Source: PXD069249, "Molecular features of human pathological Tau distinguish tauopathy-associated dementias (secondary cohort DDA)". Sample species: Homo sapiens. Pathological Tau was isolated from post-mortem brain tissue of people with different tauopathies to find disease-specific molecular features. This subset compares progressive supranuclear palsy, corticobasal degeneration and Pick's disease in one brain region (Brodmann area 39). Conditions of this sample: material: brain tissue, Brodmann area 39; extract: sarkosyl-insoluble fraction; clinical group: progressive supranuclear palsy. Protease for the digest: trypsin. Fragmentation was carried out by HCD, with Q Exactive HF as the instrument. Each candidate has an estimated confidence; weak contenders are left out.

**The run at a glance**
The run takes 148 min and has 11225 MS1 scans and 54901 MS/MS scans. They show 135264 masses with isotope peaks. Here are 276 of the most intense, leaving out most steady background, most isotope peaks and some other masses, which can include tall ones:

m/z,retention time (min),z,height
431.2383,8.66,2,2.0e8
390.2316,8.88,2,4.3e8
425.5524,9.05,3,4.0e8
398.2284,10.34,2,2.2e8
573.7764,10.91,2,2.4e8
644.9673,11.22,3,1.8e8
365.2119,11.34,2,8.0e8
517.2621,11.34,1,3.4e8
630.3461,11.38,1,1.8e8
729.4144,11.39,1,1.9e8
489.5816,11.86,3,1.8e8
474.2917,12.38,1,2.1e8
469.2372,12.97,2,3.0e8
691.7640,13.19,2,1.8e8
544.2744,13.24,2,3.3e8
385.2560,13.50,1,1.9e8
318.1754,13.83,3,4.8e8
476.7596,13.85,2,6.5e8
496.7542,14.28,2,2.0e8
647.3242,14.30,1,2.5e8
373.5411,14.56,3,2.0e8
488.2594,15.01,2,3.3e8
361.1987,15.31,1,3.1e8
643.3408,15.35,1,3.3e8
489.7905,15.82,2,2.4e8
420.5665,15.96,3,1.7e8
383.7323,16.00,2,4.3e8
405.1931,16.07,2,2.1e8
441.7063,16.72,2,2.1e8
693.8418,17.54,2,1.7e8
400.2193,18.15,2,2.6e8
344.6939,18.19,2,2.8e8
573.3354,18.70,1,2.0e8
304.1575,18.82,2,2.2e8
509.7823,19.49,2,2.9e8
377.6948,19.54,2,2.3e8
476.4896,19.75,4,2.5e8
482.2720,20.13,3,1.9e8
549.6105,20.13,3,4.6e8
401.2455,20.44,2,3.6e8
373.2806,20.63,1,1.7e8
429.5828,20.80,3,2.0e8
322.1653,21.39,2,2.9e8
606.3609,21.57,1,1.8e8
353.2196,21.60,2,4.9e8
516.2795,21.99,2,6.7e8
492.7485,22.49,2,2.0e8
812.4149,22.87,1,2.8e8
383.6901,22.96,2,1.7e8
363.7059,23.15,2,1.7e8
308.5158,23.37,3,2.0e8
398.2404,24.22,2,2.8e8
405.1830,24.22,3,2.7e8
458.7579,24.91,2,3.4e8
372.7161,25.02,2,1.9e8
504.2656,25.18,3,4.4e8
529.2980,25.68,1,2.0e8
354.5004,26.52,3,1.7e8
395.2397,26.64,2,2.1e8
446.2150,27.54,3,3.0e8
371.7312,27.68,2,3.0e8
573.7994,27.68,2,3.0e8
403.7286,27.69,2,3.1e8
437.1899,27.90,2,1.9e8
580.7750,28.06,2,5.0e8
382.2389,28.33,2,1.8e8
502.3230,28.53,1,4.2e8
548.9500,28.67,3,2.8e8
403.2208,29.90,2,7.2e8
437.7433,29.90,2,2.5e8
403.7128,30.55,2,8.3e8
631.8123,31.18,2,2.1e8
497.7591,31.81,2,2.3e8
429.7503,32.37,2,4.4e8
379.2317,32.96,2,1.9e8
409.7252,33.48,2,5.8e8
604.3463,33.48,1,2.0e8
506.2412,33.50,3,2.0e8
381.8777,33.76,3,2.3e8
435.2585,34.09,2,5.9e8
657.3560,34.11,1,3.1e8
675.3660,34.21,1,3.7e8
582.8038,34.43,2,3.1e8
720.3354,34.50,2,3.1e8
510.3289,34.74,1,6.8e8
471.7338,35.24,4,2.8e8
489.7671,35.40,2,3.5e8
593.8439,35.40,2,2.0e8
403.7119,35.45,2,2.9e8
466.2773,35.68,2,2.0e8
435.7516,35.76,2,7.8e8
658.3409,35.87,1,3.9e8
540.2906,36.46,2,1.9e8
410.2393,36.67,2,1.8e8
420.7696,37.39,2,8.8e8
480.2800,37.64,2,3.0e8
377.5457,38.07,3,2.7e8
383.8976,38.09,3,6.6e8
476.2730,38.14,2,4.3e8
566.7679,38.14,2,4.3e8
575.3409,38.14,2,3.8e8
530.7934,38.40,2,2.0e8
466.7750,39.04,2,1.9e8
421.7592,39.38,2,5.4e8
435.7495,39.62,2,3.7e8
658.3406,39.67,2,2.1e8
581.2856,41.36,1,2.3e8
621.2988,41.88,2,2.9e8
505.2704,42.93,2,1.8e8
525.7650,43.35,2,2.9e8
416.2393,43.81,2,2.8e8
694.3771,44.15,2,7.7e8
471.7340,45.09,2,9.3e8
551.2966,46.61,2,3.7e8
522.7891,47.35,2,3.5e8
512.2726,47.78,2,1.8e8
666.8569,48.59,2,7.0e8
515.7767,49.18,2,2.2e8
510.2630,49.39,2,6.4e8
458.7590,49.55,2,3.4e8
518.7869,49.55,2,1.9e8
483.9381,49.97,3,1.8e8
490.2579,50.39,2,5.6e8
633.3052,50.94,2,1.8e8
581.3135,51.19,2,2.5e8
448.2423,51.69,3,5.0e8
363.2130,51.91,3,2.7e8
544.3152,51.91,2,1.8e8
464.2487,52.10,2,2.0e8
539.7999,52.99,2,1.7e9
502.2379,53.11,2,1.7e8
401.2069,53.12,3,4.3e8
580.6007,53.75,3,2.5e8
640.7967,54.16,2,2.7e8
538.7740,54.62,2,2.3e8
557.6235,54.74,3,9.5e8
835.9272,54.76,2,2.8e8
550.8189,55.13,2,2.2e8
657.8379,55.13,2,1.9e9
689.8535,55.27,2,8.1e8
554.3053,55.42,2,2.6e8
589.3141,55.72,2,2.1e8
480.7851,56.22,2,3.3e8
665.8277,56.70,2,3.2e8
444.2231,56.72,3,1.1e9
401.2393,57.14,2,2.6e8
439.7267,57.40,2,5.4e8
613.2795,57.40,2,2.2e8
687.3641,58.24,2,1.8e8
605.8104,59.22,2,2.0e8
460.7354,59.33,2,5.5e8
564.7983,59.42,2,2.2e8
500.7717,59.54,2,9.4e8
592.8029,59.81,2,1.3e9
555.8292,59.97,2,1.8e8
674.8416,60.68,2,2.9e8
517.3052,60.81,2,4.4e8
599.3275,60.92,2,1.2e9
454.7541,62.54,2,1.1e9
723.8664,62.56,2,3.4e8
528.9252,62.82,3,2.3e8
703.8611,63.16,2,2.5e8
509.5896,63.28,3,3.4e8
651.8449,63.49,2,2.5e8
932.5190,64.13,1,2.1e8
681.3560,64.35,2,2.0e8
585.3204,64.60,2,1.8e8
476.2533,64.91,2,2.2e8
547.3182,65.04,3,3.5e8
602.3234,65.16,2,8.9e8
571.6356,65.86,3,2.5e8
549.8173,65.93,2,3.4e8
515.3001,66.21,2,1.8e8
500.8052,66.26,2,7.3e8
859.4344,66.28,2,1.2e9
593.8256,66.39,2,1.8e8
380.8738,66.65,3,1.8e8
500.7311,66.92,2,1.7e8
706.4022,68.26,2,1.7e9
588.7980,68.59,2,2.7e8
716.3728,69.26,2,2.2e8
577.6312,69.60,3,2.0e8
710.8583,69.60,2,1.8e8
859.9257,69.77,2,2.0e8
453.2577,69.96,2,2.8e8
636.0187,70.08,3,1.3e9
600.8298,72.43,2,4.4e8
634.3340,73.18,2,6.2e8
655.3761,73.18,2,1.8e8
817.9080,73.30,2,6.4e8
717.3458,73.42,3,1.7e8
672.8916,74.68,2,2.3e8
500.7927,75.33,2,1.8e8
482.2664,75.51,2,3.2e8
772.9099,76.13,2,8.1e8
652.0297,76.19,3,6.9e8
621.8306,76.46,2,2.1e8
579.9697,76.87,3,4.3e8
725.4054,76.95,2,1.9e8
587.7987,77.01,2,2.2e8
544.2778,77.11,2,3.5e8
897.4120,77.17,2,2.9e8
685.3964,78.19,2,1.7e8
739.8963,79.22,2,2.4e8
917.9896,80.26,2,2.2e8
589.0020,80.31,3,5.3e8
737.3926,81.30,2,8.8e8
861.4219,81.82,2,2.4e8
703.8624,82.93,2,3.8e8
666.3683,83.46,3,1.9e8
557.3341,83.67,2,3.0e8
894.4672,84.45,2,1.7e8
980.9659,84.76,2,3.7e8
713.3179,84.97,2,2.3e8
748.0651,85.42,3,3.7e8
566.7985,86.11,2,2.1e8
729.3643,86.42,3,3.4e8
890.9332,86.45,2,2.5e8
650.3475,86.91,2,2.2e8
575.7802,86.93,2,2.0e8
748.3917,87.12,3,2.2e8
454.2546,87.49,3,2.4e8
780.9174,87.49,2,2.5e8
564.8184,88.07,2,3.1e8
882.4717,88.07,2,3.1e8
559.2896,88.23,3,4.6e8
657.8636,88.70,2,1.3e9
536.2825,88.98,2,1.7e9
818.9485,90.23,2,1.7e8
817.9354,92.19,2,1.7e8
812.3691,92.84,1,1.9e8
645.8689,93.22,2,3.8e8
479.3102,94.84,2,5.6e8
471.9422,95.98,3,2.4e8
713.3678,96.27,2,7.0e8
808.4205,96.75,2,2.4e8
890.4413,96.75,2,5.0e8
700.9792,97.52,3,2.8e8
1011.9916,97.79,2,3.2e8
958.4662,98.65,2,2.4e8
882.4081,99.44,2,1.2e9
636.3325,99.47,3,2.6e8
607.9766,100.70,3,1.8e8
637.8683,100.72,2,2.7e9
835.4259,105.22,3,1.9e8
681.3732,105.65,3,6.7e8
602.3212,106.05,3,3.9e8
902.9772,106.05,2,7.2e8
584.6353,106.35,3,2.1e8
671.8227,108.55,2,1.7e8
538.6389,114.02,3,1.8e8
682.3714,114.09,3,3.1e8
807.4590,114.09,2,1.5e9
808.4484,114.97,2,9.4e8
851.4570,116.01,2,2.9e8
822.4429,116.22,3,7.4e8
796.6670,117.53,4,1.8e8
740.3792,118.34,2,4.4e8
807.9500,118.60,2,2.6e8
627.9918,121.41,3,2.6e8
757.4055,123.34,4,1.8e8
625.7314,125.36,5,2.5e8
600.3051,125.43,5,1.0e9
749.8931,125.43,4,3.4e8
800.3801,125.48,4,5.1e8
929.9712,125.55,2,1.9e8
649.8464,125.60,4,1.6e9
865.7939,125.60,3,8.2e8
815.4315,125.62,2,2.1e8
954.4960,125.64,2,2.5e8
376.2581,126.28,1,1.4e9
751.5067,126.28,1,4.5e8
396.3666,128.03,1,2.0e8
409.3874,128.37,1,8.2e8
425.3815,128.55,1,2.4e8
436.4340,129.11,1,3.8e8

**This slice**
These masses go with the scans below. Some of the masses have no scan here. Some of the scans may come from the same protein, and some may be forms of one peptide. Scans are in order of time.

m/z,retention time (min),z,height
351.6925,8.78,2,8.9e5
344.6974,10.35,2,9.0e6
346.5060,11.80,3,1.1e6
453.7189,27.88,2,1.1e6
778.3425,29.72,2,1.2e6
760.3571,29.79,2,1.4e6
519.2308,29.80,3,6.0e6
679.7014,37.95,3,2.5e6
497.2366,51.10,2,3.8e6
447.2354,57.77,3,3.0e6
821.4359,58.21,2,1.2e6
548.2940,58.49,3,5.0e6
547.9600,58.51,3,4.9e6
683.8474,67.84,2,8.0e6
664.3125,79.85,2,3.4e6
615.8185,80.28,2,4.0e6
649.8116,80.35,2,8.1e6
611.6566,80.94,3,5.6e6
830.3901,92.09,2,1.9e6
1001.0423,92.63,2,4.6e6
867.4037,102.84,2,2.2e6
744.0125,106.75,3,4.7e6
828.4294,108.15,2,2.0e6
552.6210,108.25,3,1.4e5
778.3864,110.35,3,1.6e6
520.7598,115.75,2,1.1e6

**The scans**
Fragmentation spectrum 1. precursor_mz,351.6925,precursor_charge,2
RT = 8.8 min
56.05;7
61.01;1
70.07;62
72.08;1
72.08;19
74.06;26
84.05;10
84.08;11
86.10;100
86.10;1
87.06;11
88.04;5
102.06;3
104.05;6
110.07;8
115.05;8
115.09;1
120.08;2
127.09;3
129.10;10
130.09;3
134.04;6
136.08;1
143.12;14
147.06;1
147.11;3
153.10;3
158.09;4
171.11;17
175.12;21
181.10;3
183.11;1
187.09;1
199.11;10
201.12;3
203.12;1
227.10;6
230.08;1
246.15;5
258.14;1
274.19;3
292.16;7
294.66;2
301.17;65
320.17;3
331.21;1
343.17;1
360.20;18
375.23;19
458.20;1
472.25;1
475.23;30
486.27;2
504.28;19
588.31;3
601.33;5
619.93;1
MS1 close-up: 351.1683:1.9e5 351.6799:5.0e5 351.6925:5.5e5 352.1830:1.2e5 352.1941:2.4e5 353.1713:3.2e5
Proposed peptide: unidentified

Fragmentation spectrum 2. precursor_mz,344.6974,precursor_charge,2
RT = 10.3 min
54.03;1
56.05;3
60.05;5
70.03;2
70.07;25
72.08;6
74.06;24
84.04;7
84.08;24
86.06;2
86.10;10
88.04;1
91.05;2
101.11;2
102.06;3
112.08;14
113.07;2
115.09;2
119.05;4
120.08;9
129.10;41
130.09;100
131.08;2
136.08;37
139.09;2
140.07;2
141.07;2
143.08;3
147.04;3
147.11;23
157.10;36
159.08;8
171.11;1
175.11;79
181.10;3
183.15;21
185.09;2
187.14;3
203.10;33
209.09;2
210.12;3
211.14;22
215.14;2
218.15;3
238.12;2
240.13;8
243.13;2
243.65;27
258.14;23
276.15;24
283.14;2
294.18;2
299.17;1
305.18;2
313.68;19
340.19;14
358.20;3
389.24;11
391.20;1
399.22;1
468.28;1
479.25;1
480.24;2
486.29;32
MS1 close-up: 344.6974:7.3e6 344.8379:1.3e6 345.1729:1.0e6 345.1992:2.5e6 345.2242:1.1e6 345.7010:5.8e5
Proposed peptide: AITLSSP, 0.10; AITISSP, 0.10; ALTLSSP, 0.10
Mass alone cannot separate the I and L versions.
From: Dyslexia-associated protein KIAA0319-like protein (KIAA0319L, Q8IZA0) (or a close relative), if the peptide is right
Explained peaks, assuming the first: 60.05 [immonium S], 70.07 [immonium P], 74.06 [immonium T], 86.10 [immonium L/I], 185.09 [y2-18], 203.10 [y2], 468.28 [b5-18], 486.29 [b5]

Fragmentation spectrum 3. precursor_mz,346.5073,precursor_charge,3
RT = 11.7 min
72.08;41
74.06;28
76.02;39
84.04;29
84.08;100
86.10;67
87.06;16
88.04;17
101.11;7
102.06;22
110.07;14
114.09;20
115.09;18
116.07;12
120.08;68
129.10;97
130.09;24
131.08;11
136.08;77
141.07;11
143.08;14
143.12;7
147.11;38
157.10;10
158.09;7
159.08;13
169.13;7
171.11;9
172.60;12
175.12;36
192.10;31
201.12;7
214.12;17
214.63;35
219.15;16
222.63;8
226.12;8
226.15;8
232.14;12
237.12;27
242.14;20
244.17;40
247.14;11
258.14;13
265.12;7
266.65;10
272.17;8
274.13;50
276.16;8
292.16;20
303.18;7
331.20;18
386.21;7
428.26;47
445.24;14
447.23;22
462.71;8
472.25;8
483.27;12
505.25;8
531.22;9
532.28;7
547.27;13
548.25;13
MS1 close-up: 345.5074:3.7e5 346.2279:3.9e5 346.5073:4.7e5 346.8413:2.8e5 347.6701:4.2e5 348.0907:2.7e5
Proposed peptide: KYPTCNSPK, 0.99
From: Receptor-type tyrosine-protein phosphatase zeta (PTPRZ1, P23471)
Explained peaks: 74.06 [y1(2+)], 84.08 [immonium K-17], 87.06 [immonium N], 101.11 [a1], 129.10 [y1-18], 130.09 [y1-17], 136.08 [immonium Y], 147.11 [y1], 157.10 [y3-18(2+)], 214.12 [y4-18(2+)], 226.15 [y2-18], 237.12 [b4-17(2+)], 244.17 [y2], 292.16 [b2], 331.20 [y3], 445.24 [y4], 472.25 [b4-18], 531.22 [y5-17], 548.25 [y5]

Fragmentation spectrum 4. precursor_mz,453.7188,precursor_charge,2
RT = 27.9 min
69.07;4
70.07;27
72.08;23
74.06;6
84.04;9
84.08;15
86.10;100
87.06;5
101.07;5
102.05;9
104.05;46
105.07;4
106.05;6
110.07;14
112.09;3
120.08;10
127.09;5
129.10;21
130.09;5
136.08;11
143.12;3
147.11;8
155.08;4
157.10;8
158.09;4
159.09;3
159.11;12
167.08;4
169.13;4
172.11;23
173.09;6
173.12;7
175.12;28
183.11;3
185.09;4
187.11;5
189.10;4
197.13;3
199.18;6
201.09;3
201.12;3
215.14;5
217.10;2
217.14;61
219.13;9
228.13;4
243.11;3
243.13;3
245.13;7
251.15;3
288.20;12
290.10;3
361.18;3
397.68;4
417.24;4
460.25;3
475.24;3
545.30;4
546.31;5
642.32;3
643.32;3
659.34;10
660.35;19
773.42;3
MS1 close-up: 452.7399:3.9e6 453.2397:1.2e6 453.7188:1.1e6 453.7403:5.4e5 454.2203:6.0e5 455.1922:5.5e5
Proposed peptide: ICDEITGR, 0.40
From: Glycerol-3-phosphate dehydrogenase 1-like protein (GPD1L, Q8N335), if the peptide is right
Explained peaks: 74.06 [immonium T], 84.04 [immonium E-18], 86.10 [immonium L/I], 102.05 [immonium E], 112.09 [immonium R-17], 158.09 [y1-17], 175.12 [y1], 189.10 [a2], 217.10 [b2]

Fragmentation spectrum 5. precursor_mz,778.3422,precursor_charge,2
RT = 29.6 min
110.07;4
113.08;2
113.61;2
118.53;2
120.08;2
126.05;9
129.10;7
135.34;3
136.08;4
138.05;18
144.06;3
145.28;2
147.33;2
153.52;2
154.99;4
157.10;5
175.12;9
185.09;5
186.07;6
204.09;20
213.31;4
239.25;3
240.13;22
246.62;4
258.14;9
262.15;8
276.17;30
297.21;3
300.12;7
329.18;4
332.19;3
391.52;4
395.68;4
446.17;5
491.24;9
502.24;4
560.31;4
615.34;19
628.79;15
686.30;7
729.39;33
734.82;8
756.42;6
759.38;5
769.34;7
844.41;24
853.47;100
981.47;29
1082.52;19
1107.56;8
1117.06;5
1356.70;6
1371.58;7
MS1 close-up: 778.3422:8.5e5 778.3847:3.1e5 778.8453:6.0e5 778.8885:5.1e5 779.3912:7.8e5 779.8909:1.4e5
Proposed peptide: SPDC[+71.0371]THDNPLETR, 0.90
From: Sodium/potassium-transporting ATPase subunit alpha-3 (ATP1A3, P13637)
Explained peaks: 110.07 [immonium H], 157.10 [a2], 175.12 [y1], 185.09 [b2], 276.17 [y2], 300.12 [b3], 491.24 [y8(2+)], 615.34 [y5], 628.79 [y10(2+)], 686.30 [y11(2+)], 729.39 [y6], 734.82 [y12(2+)], 769.34 [prec-18(2+)], 844.41 [y7], 981.47 [y8], 1082.52 [y9], 1371.58 [y11]

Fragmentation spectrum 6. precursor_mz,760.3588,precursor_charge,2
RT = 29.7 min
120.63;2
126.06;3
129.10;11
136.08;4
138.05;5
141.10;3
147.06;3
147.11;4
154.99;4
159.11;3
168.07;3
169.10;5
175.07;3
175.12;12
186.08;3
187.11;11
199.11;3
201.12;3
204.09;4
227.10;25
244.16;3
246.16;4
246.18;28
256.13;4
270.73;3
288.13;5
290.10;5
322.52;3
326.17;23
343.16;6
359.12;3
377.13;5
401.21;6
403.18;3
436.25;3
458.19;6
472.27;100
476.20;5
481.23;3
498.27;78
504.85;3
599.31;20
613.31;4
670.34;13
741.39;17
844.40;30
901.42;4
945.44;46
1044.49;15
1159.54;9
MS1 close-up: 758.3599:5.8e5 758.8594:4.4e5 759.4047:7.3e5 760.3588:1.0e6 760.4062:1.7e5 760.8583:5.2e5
Proposed peptide: VSSSDVTC[+71.0371]ATPPER, 0.70
From: Reticulon-4 receptor-like 2 (RTN4RL2, Q86UN3), if the peptide is right
Explained peaks: 159.11 [a2], 169.10 [b2-18], 175.07 [int(SS)], 175.12 [y1], 187.11 [b2], 199.11 [int(TP)], 201.12 [int(VT)], 227.10 [int(PE)], 256.13 [b3-18], 290.10 [int(SSD)], 343.16 [b4-18], 377.13 [int(SSSD)], 401.21 [y3], 403.18 [int(SDVT)], 458.19 [b5-18], 476.20 [b5], 498.27 [y4], 599.31 [y5], 670.34 [y6], 844.40 [y7], 945.44 [y8], 1159.54 [y10]

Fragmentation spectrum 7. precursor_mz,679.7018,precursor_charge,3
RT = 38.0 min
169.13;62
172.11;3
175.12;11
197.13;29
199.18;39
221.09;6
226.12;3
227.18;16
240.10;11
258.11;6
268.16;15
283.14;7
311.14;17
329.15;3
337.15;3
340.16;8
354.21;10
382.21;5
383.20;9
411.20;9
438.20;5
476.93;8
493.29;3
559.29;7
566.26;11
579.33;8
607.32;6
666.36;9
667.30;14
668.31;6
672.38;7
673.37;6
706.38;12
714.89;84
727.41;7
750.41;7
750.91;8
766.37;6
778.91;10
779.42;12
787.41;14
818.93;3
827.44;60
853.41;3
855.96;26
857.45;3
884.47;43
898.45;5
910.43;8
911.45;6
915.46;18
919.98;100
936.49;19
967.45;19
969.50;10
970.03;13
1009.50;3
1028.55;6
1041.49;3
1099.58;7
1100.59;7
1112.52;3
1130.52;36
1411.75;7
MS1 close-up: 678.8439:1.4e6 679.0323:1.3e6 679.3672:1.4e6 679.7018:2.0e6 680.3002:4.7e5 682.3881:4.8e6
Proposed peptide: unidentified

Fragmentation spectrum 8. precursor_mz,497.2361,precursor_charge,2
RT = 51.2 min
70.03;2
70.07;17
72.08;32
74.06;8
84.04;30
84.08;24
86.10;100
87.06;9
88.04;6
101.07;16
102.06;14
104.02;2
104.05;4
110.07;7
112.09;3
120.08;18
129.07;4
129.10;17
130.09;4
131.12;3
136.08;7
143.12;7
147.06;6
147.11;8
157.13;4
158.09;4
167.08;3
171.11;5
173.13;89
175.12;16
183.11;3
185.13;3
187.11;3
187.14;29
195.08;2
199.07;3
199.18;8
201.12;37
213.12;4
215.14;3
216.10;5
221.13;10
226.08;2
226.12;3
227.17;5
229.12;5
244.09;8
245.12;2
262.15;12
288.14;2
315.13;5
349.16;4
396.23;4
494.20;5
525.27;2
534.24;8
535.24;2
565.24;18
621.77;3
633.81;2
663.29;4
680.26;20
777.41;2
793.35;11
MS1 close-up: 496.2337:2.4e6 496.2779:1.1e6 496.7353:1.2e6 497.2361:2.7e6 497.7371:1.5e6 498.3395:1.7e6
Proposed peptide: SLLDACESR, 0.99
From: Spectrin beta chain, non-erythrocytic 1 (SPTBN1, Q01082)
Explained peaks: 84.04 [immonium E-18], 86.10 [immonium L/I], 88.04 [immonium D], 102.06 [immonium E], 112.09 [immonium R-17], 158.09 [y1-17], 173.13 [a2], 175.12 [y1], 183.11 [b2-18], 199.18 [int(LL-28)], 201.12 [b2], 227.17 [int(LL)], 229.12 [int(LD)], 245.12 [y2-17], 262.15 [y2], 494.20 [y4], 565.24 [y5], 680.26 [y6], 793.35 [y7]

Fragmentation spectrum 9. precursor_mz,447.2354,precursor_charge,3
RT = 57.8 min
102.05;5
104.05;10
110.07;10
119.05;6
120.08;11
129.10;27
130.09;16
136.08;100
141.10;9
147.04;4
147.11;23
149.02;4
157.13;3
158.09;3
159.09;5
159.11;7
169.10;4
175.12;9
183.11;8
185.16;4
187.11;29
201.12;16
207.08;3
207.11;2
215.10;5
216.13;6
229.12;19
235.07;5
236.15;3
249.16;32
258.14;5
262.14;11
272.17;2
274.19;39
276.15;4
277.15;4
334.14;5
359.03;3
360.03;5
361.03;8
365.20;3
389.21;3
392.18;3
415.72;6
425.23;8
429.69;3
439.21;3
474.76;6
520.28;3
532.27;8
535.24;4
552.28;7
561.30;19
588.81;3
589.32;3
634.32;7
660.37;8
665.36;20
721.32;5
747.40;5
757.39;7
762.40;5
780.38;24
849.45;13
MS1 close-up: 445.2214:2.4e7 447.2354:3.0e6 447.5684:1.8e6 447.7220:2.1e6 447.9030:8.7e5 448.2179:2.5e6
Proposed peptide: YLDVSKNMLEK, 0.99
From: Oligodendrocyte-myelin glycoprotein (OMG, P23515)
Explained peaks: 102.05 [immonium E], 104.05 [immonium M], 129.10 [y1-18], 130.09 [y1-17], 136.08 [immonium Y], 147.11 [y1], 249.16 [a2], 258.14 [y2-18], 276.15 [y2], 277.15 [b2], 392.18 [b3], 425.23 [y7(2+)], 474.76 [y8(2+)], 520.28 [y4], 532.27 [y9(2+)], 588.81 [y10(2+)], 589.32 [y10(2+)+i], 634.32 [y5], 762.40 [y6], 849.45 [y7]
Likely interfering peptide: IDLYDVR, 2+, precursor 447.24. Ions: 175.12 [y1], 229.12 [b2], 274.19 [y2], 389.21 [y3], 552.28 [y4], 665.36 [y5], 780.38 [y6]

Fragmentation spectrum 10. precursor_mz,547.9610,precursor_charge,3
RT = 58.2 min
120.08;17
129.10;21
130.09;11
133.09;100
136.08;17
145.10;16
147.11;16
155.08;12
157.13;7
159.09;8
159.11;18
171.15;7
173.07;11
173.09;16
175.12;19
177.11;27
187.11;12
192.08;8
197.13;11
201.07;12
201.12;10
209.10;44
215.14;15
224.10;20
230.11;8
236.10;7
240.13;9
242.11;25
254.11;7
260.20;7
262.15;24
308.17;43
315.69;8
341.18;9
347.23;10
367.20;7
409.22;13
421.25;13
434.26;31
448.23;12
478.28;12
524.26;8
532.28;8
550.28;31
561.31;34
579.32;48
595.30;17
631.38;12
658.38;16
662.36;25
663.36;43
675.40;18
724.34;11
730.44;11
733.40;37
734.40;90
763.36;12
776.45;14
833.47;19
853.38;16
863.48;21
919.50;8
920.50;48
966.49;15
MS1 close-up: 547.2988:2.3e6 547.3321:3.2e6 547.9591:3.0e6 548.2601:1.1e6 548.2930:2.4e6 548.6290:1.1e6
Proposed peptide: AHVIGTPCSTQISSLK, 0.99
From: Oligodendrocyte-myelin glycoprotein (OMG, P23515)
Explained peaks: 129.10 [y1-18], 130.09 [y1-17], 147.11 [y1], 209.10 [b2], 260.20 [y2], 308.17 [b3], 347.23 [y3], 421.25 [b4], 434.26 [y4], 478.28 [b5], 561.31 [b6-18], 579.32 [b6], 675.40 [y6], 776.45 [y7], 863.48 [y8], 966.49 [y9]
Likely interfering peptide: ELEEWYAR, 2+, precursor 548.26. Ions: 175.12 [y1], 409.22 [y3], 595.30 [y4], 724.34 [y5], 853.38 [y6]

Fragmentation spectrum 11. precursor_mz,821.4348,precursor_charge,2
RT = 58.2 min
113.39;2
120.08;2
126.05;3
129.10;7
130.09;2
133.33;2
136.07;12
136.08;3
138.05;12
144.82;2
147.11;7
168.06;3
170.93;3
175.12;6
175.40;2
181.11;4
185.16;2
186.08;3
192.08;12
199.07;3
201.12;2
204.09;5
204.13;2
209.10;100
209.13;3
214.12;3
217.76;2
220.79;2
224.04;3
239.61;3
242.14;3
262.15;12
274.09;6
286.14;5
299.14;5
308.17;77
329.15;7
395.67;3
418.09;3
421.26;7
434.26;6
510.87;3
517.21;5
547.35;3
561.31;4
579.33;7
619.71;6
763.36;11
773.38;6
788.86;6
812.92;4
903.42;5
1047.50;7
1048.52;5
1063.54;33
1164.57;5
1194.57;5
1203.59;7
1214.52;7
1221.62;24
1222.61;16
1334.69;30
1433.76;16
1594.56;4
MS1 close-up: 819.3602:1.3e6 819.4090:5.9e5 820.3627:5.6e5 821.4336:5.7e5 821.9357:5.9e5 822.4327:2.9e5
The same neutral mass as scan 10, in a different charge state and at about the same time. Recurring here: that scan's b2, b3, b4, b6, y1 and y4.
Proposed peptide: AHVIGTPCSTQISSLK, 0.99
From: Oligodendrocyte-myelin glycoprotein (OMG, P23515)
Explained peaks: 129.10 [y1-18], 130.09 [y1-17], 147.11 [y1], 181.11 [a2], 201.12 [int(IS)], 209.10 [b2], 308.17 [b3], 421.26 [b4], 434.26 [y4], 547.35 [y5], 561.31 [b6-18], 579.33 [b6], 812.92 [prec-17(2+)], 1063.54 [y10], 1164.57 [y11], 1203.59 [y12-18], 1221.62 [y12], 1334.69 [y13], 1433.76 [y14]

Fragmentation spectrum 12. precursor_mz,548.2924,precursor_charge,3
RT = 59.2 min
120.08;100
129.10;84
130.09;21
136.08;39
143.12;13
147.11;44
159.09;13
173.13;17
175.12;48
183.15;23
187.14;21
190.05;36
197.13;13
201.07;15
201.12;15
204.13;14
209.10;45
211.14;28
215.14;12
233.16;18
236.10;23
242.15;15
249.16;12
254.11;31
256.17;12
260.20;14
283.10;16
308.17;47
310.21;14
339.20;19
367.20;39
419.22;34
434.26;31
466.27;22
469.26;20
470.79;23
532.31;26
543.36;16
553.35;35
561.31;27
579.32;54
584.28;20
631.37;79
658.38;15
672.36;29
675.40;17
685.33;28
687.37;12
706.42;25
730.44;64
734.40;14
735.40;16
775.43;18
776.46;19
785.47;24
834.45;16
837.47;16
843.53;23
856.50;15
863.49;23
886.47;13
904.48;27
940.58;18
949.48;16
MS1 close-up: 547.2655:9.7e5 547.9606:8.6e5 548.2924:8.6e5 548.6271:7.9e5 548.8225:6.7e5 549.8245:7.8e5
Proposed peptide: AHVIGTPCSTQISSLK at M+1, 0.99
From: Oligodendrocyte-myelin glycoprotein (OMG, P23515)
Explained peaks: 129.10 [y1-18], 130.09 [y1-17], 147.11 [y1], 209.10 [b2], 260.20 [y2], 308.17 [b3], 434.26 [y4], 561.31 [b6-18], 579.32 [b6], 675.40 [y6], 776.46 [y7], 863.49 [y8]

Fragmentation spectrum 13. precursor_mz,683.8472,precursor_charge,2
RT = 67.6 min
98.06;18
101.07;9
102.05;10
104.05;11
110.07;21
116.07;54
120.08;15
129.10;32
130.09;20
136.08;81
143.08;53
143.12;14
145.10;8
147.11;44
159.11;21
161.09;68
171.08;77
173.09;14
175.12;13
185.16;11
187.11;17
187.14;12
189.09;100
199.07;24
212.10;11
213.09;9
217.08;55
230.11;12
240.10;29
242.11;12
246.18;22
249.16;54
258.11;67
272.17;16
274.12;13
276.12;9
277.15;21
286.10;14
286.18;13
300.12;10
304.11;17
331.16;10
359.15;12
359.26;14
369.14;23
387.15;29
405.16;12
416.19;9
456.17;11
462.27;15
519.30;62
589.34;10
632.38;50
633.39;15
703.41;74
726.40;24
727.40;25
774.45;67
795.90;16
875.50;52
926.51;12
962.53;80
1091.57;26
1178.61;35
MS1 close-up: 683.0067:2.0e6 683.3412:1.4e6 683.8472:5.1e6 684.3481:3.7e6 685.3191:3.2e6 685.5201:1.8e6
Proposed peptide: STSESTAALGCLVK, 0.99
From: Immunoglobulin heavy constant gamma 2 (IGHG2, P01859) (or a close relative)
Explained peaks: 102.05 [immonium E], 129.10 [y1-18], 130.09 [y1-17], 143.08 [int(AA)], 145.10 [int(TA-28)], 147.11 [y1], 161.09 [a2], 171.08 [b2-18], 173.09 [int(TA)], 189.09 [b2], 199.07 [int(SE-18)], 217.08 [int(SE)], 246.18 [y2], 258.11 [b3-18], 274.12 [int(LGC)], 276.12 [b3], 286.10 [int(SES-18)], 304.11 [int(SES)], 331.16 [int(STAA)], 359.26 [y3], 387.15 [b4-18], 405.16 [b4], 462.27 [y4], 519.30 [y5], 632.38 [y6], 703.41 [y7], 774.45 [y8], 875.50 [y9], 962.53 [y10], 1091.57 [y11], 1178.61 [y12]

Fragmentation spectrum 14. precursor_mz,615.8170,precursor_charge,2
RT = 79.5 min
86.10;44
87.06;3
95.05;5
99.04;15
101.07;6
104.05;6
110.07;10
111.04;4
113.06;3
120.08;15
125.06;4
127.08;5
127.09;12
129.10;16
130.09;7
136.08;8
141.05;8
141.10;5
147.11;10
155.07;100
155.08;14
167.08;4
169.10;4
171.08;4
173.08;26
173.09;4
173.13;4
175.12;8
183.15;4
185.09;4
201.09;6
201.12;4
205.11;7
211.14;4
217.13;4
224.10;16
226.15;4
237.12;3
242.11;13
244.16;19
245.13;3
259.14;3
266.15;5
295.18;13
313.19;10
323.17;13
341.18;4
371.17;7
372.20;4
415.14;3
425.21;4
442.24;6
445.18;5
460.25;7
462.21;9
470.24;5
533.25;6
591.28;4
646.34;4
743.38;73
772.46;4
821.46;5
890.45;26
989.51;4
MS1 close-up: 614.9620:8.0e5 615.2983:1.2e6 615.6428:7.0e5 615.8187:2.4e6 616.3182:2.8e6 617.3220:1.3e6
Proposed peptide: GPSVFPLAPCSR, 0.99
From: Immunoglobulin heavy constant gamma 2 (IGHG2, P01859) (or a close relative)
Explained peaks: 86.10 [immonium L/I], 120.08 [immonium F], 127.09 [a2], 141.10 [int(AP-28)], 155.08 [b2], 167.08 [int(PS-18)], 169.10 [int(AP)], 175.12 [y1], 183.15 [int(PL-28)], 185.09 [int(PS)], 211.14 [int(PL)], 217.13 [int(FP-28)], 224.10 [b3-18], 242.11 [b3], 245.13 [int(FP)], 313.19 [a4], 323.17 [b4-18], 341.18 [b4], 445.18 [y4-17], 462.21 [y4], 470.24 [b5-18], 533.25 [y5], 743.38 [y7], 890.45 [y8], 989.51 [y9]

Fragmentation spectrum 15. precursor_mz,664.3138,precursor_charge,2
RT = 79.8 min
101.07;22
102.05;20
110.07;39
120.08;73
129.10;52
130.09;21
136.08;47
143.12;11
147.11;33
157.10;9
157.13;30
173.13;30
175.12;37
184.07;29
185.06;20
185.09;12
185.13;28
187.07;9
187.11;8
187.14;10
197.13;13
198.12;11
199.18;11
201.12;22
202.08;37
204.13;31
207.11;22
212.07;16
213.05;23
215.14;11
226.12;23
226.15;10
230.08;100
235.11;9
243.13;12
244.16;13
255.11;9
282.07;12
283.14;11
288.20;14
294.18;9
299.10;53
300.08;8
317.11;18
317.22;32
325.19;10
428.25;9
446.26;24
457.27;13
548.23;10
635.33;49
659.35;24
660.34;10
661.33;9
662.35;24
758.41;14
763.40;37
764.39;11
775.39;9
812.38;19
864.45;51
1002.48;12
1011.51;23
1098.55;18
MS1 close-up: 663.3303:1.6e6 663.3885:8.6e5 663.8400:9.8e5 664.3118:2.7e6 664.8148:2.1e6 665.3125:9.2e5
Proposed peptide: NDSFTTCIELGK, 0.99
From: Spectrin beta chain, non-erythrocytic 1 (SPTBN1, Q01082)
Explained peaks: 102.05 [immonium E], 120.08 [immonium F], 129.10 [y1-18], 130.09 [y1-17], 147.11 [y1], 187.11 [y2-17], 202.08 [a2], 204.13 [y2], 207.11 [int(SF-28)], 212.07 [b2-18], 213.05 [b2-17], 215.14 [int(IE-28)], 230.08 [b2], 235.11 [int(SF)], 243.13 [int(IE)], 299.10 [b3-18], 300.08 [b3-17], 317.11 [b3], 317.22 [y3], 428.25 [y4-18], 446.26 [y4], 662.35 [y6], 763.40 [y7], 864.45 [y8], 1011.51 [y9], 1098.55 [y10]

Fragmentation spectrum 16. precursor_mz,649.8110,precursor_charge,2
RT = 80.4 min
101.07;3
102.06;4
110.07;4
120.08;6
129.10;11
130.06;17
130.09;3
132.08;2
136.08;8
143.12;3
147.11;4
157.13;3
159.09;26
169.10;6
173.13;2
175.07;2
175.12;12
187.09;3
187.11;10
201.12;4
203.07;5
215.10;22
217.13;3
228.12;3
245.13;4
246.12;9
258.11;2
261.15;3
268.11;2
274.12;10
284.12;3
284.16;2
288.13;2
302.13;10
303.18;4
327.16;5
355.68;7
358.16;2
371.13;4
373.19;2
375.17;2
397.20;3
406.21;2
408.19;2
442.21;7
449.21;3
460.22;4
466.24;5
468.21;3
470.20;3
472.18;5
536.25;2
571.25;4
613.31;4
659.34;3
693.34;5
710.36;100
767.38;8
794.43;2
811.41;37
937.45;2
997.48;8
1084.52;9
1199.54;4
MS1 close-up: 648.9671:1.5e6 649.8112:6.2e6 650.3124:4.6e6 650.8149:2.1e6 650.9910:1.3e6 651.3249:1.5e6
Proposed peptide: VDSWTPFYQR, 0.99
From: Contactin-associated protein 1 (CNTNAP1, P78357)
Explained peaks: 101.07 [immonium Q], 120.08 [immonium F], 136.08 [immonium Y], 159.09 [immonium W], 175.07 [int(DS-28)], 175.12 [y1], 187.11 [a2], 203.07 [int(DS)], 215.10 [b2], 217.13 [int(PF-28)], 245.13 [int(PF)], 246.12 [int(SW-28)], 274.12 [int(SW)], 284.12 [b3-18], 288.13 [int(WT)], 302.13 [b3], 303.18 [y2], 355.68 [y5(2+)], 375.17 [int(SWT)], 397.20 [y6-18(2+)], 406.21 [y6(2+)], 408.19 [int(PFY)], 449.21 [y3-17], 466.24 [y3], 470.20 [b4-18], 536.25 [int(PFYQ)], 571.25 [b5-18], 613.31 [y4], 693.34 [y5-17], 710.36 [y5], 811.41 [y6], 997.48 [y7], 1084.52 [y8], 1199.54 [y9]

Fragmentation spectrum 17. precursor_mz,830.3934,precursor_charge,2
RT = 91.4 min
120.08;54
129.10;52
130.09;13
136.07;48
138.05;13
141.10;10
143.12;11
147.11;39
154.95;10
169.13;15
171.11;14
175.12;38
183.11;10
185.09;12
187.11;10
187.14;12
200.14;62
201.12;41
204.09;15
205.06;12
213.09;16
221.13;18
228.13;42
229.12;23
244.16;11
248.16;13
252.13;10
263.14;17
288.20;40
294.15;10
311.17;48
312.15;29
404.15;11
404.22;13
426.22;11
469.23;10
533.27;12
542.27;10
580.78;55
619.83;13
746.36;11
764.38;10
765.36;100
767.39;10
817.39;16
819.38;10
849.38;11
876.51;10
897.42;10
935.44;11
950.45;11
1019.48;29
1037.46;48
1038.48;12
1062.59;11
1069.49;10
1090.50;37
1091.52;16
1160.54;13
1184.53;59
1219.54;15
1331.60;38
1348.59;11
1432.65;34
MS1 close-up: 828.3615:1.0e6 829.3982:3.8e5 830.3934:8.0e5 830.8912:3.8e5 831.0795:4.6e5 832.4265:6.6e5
Proposed peptide: NITFFSTNCVEGTAR, 0.99
From: Sodium/potassium-transporting ATPase subunit alpha-3 (ATP1A3, P13637)
Explained peaks: 120.08 [immonium F], 175.12 [y1], 200.14 [a2], 228.13 [b2], 311.17 [b3-18], 312.15 [b3-17], 404.22 [y4], 533.27 [y5], 849.38 [y8], 1037.46 [y10], 1184.53 [y11], 1331.60 [y12], 1432.65 [y13]

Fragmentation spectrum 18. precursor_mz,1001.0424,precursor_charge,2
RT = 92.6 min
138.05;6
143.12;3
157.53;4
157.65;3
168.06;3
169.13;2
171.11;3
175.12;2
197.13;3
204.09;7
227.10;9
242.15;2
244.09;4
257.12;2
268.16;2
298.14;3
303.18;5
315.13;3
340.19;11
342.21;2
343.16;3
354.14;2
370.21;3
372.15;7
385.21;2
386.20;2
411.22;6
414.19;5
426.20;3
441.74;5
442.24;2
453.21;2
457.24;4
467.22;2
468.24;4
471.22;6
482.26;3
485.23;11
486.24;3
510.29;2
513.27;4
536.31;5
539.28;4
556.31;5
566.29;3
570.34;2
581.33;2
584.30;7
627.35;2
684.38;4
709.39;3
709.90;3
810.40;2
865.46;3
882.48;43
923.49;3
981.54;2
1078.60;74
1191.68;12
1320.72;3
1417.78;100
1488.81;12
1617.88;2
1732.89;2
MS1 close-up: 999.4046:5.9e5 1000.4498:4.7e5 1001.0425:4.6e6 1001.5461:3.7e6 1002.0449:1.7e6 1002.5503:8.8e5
Proposed peptide: unassigned

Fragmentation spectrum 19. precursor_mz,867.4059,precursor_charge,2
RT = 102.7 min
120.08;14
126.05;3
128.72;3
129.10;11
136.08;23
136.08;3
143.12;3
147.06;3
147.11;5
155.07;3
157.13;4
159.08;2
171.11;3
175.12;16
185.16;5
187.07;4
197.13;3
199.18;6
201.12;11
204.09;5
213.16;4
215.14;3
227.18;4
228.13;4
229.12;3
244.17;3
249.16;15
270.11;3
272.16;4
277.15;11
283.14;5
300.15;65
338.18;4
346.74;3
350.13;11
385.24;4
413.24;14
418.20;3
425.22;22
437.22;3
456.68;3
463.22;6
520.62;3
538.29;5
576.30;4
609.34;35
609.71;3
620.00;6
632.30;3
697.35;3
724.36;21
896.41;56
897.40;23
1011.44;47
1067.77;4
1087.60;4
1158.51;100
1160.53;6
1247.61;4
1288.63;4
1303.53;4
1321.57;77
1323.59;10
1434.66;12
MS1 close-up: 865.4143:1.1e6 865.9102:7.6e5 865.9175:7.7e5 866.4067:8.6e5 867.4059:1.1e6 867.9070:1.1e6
Proposed peptide: ADILYFDGDDAISYR, 0.99
From: Contactin-associated protein 1 (CNTNAP1, P78357)
Explained peaks: 120.08 [immonium F], 136.08 [immonium Y], 159.08 [a2], 175.12 [y1], 187.07 [b2], 199.18 [int(IL-28)], 201.12 [int(IS)], 227.18 [int(IL)], 229.12 [int(DI)], 249.16 [int(LY-28)], 272.16 [a3], 277.15 [int(LY)], 300.15 [b3], 338.18 [y2], 413.24 [b4], 425.22 [y3], 538.29 [y4], 576.30 [b5], 609.34 [y5], 724.36 [y6], 896.41 [y8], 1011.44 [y9], 1158.51 [y10], 1321.57 [y11], 1434.66 [y12]

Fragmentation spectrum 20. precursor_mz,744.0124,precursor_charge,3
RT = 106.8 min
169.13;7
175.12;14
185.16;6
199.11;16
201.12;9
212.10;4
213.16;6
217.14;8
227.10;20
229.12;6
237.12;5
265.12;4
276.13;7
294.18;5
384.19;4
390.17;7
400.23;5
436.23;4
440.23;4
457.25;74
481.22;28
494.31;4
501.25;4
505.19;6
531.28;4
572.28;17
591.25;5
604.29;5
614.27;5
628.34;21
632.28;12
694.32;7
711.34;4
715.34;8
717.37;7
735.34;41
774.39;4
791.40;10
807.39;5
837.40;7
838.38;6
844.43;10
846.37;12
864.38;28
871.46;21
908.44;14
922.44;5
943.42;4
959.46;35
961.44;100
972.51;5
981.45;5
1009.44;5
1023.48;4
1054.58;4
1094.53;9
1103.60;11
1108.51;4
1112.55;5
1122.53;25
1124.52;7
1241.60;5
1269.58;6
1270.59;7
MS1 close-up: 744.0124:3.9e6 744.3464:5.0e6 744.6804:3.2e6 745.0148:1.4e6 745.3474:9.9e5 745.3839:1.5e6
Proposed peptide: IMYSHLVDYFPEYDGPQR, 0.99
From: Guanine nucleotide-binding protein G(q) subunit alpha (GNAQ, P50148)
Explained peaks: 175.12 [y1], 185.16 [int(LV-28)], 199.11 [int(PE-28)], 213.16 [int(LV)], 217.14 [a2], 227.10 [int(PE)], 400.23 [y3], 440.23 [y4-17], 457.25 [y4], 481.22 [y8(2+)], 501.25 [int(YSHL)], 505.19 [int(PEYD)], 572.28 [y5], 604.29 [a5], 614.27 [b5-18], 632.28 [b5], 735.34 [y6], 844.43 [b7], 846.37 [y7-18], 864.38 [y7], 943.42 [y8-18], 959.46 [b8], 961.44 [y8], 1094.53 [a9], 1108.51 [y9], 1122.53 [b9], 1241.60 [a10], 1269.58 [b10], 1270.59 [b10+i]

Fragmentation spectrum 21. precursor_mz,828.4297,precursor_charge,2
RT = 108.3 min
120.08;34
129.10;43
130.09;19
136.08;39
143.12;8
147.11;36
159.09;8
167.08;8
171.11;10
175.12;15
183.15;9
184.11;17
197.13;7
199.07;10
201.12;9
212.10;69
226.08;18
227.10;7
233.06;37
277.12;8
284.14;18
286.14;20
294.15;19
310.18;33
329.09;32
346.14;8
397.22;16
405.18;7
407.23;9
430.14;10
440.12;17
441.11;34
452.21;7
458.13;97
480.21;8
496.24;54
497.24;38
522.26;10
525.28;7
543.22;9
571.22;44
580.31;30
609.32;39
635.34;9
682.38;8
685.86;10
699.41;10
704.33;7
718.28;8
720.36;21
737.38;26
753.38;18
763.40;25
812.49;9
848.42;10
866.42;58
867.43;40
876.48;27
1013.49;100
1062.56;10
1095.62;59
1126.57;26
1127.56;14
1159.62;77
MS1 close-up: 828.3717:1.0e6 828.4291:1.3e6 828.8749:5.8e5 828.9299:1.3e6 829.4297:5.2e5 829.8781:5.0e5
Proposed peptide: IGDPNPWLQIDLM[+15.9949]K, 0.99
From: Contactin-associated protein 1 (CNTNAP1, P78357)
Explained peaks: 129.10 [y1-18], 130.09 [y1-17], 143.12 [a2], 147.11 [y1], 159.09 [immonium W], 171.11 [b2], 277.12 [y2-17], 286.14 [b3], 294.15 [y2], 397.22 [int(PWL)], 407.23 [y3], 480.21 [b5-17], 497.24 [b5], 522.26 [y4], 580.31 [y9(2+)], 635.34 [y5], 685.86 [y11(2+)], 699.41 [y6-64], 763.40 [y6], 812.49 [y7-64], 876.48 [y7], 1062.56 [y8], 1095.62 [y9-64], 1159.62 [y9]

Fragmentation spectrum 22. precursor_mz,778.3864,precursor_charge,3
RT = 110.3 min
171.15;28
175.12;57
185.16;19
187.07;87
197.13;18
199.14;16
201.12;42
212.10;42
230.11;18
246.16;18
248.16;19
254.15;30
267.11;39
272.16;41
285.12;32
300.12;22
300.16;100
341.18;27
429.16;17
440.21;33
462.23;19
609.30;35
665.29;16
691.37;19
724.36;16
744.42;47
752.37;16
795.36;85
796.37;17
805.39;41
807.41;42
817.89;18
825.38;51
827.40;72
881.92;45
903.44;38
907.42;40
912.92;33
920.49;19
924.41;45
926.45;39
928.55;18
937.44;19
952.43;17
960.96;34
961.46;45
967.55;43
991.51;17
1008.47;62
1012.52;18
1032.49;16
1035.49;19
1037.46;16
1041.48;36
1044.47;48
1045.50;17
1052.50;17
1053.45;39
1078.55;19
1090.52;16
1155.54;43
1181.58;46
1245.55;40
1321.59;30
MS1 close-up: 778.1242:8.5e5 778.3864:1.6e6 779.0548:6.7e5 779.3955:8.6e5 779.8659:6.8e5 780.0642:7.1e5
Proposed peptide: DALLSALSIQNYHLEC[+71.0371]NETK, 0.70
From: Spectrin beta chain, non-erythrocytic 1 (SPTBN1, Q01082), if the peptide is right
Explained peaks: 187.07 [b2], 248.16 [y2], 272.16 [a3], 300.16 [b3], 665.29 [y5], 825.38 [y13(2+)], 881.92 [y14(2+)], 907.42 [y7], 960.96 [y16(2+)], 961.46 [y16(2+)+i], 1044.47 [y8], 1321.59 [y10]

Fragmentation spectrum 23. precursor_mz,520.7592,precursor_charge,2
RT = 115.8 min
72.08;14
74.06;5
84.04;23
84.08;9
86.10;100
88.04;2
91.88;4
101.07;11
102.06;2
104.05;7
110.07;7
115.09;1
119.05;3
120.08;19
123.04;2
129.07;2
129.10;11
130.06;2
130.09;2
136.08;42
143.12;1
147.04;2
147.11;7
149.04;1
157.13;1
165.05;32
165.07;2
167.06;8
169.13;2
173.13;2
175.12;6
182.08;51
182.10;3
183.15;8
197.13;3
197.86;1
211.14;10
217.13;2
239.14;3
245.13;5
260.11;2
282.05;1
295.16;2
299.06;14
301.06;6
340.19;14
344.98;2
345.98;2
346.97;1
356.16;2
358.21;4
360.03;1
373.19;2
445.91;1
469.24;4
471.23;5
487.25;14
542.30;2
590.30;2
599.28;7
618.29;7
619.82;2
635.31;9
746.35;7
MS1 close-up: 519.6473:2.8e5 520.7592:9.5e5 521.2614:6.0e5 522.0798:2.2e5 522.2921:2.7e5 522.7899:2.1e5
Proposed peptide: FPLEMQIY, 0.98
From: Receptor-type tyrosine-protein phosphatase zeta (PTPRZ1, P23471)
Explained peaks: 84.04 [immonium E-18], 86.10 [immonium L/I], 101.07 [immonium Q], 102.06 [immonium E], 104.05 [immonium M], 120.08 [immonium F], 136.08 [immonium Y], 182.08 [y1], 183.15 [int(PL-28)], 211.14 [int(PL)], 217.13 [a2], 245.13 [b2], 260.11 [int(MQ)], 295.16 [y2], 340.19 [int(PLE)], 358.21 [b3], 373.19 [int(MQI)], 469.24 [b4-18], 471.23 [int(PLEM)], 487.25 [b4], 590.30 [a5], 599.28 [int(PLEMQ)], 618.29 [b5], 746.35 [b6]

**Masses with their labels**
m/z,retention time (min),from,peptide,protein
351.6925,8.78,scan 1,no label,-
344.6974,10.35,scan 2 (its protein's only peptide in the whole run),AITLSSP (only a guess),"KIAA0319L (or a close relative), if the peptide is right (rests on one peptide)"
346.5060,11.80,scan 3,KYPTCNSPK,PTPRZ1
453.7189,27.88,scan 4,ICDEITGR (only a guess),"GPD1L, if the peptide is right"
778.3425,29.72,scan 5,SPDC[+71.0371]THDNPLETR,ATP1A3
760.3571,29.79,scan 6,VSSSDVTC[+71.0371]ATPPER (uncertain),"RTN4RL2, if the peptide is right"
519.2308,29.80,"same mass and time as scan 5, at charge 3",SPDC[+71.0371]THDNPLETR,ATP1A3
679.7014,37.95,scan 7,no label,-
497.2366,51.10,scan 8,SLLDACESR,SPTBN1
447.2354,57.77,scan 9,YLDVSKNMLEK,OMG
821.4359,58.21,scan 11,AHVIGTPCSTQISSLK,OMG
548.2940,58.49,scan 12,AHVIGTPCSTQISSLK at M+1,OMG
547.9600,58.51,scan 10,AHVIGTPCSTQISSLK,OMG
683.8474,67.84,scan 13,STSESTAALGCLVK,IGHG2 (or a close relative)
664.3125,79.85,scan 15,NDSFTTCIELGK,SPTBN1
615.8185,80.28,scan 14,GPSVFPLAPCSR,IGHG2 (or a close relative)
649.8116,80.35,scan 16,VDSWTPFYQR,CNTNAP1
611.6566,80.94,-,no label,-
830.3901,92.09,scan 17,NITFFSTNCVEGTAR,ATP1A3
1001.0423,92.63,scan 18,no label,-
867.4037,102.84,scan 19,ADILYFDGDDAISYR,CNTNAP1
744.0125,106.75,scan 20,IMYSHLVDYFPEYDGPQR,GNAQ
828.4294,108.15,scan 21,IGDPNPWLQIDLM[+15.9949]K,CNTNAP1
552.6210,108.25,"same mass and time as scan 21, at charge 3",IGDPNPWLQIDLM[+15.9949]K,CNTNAP1
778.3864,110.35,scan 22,DALLSALSIQNYHLEC[+71.0371]NETK (uncertain),"SPTBN1, if the peptide is right"
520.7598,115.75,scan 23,FPLEMQIY,PTPRZ1

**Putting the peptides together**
- Scans 3 and 23: 2 peptides of Receptor-type tyrosine-protein phosphatase zeta (PTPRZ1, P23471). These scans cover residues 52-60 and 149-156 of its 2315 residues.
- Scans 5 and 17: 2 peptides of Sodium/potassium-transporting ATPase subunit alpha-3 (ATP1A3, P13637). These scans cover residues 218-245 of its 1013 residues.
- Scans 8 and 15: 2 peptides of Spectrin beta chain, non-erythrocytic 1 (SPTBN1, Q01082). These scans cover residues 1895-1903 and 1964-1975 of its 2364 residues. Scan 22 may belong here too.
- Scans 9, 10, 11 and 12: 2 peptides of Oligodendrocyte-myelin glycoprotein (OMG, P23515). These scans cover residues 127-137 and 247-262 of its 440 residues.
- Scans 13 and 14: 2 peptides of Immunoglobulin heavy constant gamma 2 (IGHG2, P01859). These scans cover residues 5-30 of its 395 residues. Each could also come from a close relative.
- Scans 16, 19 and 21: 3 peptides of Contactin-associated protein 1 (CNTNAP1, P78357). These scans cover residues 65-78, 108-117 and 172-186 of its 1384 residues.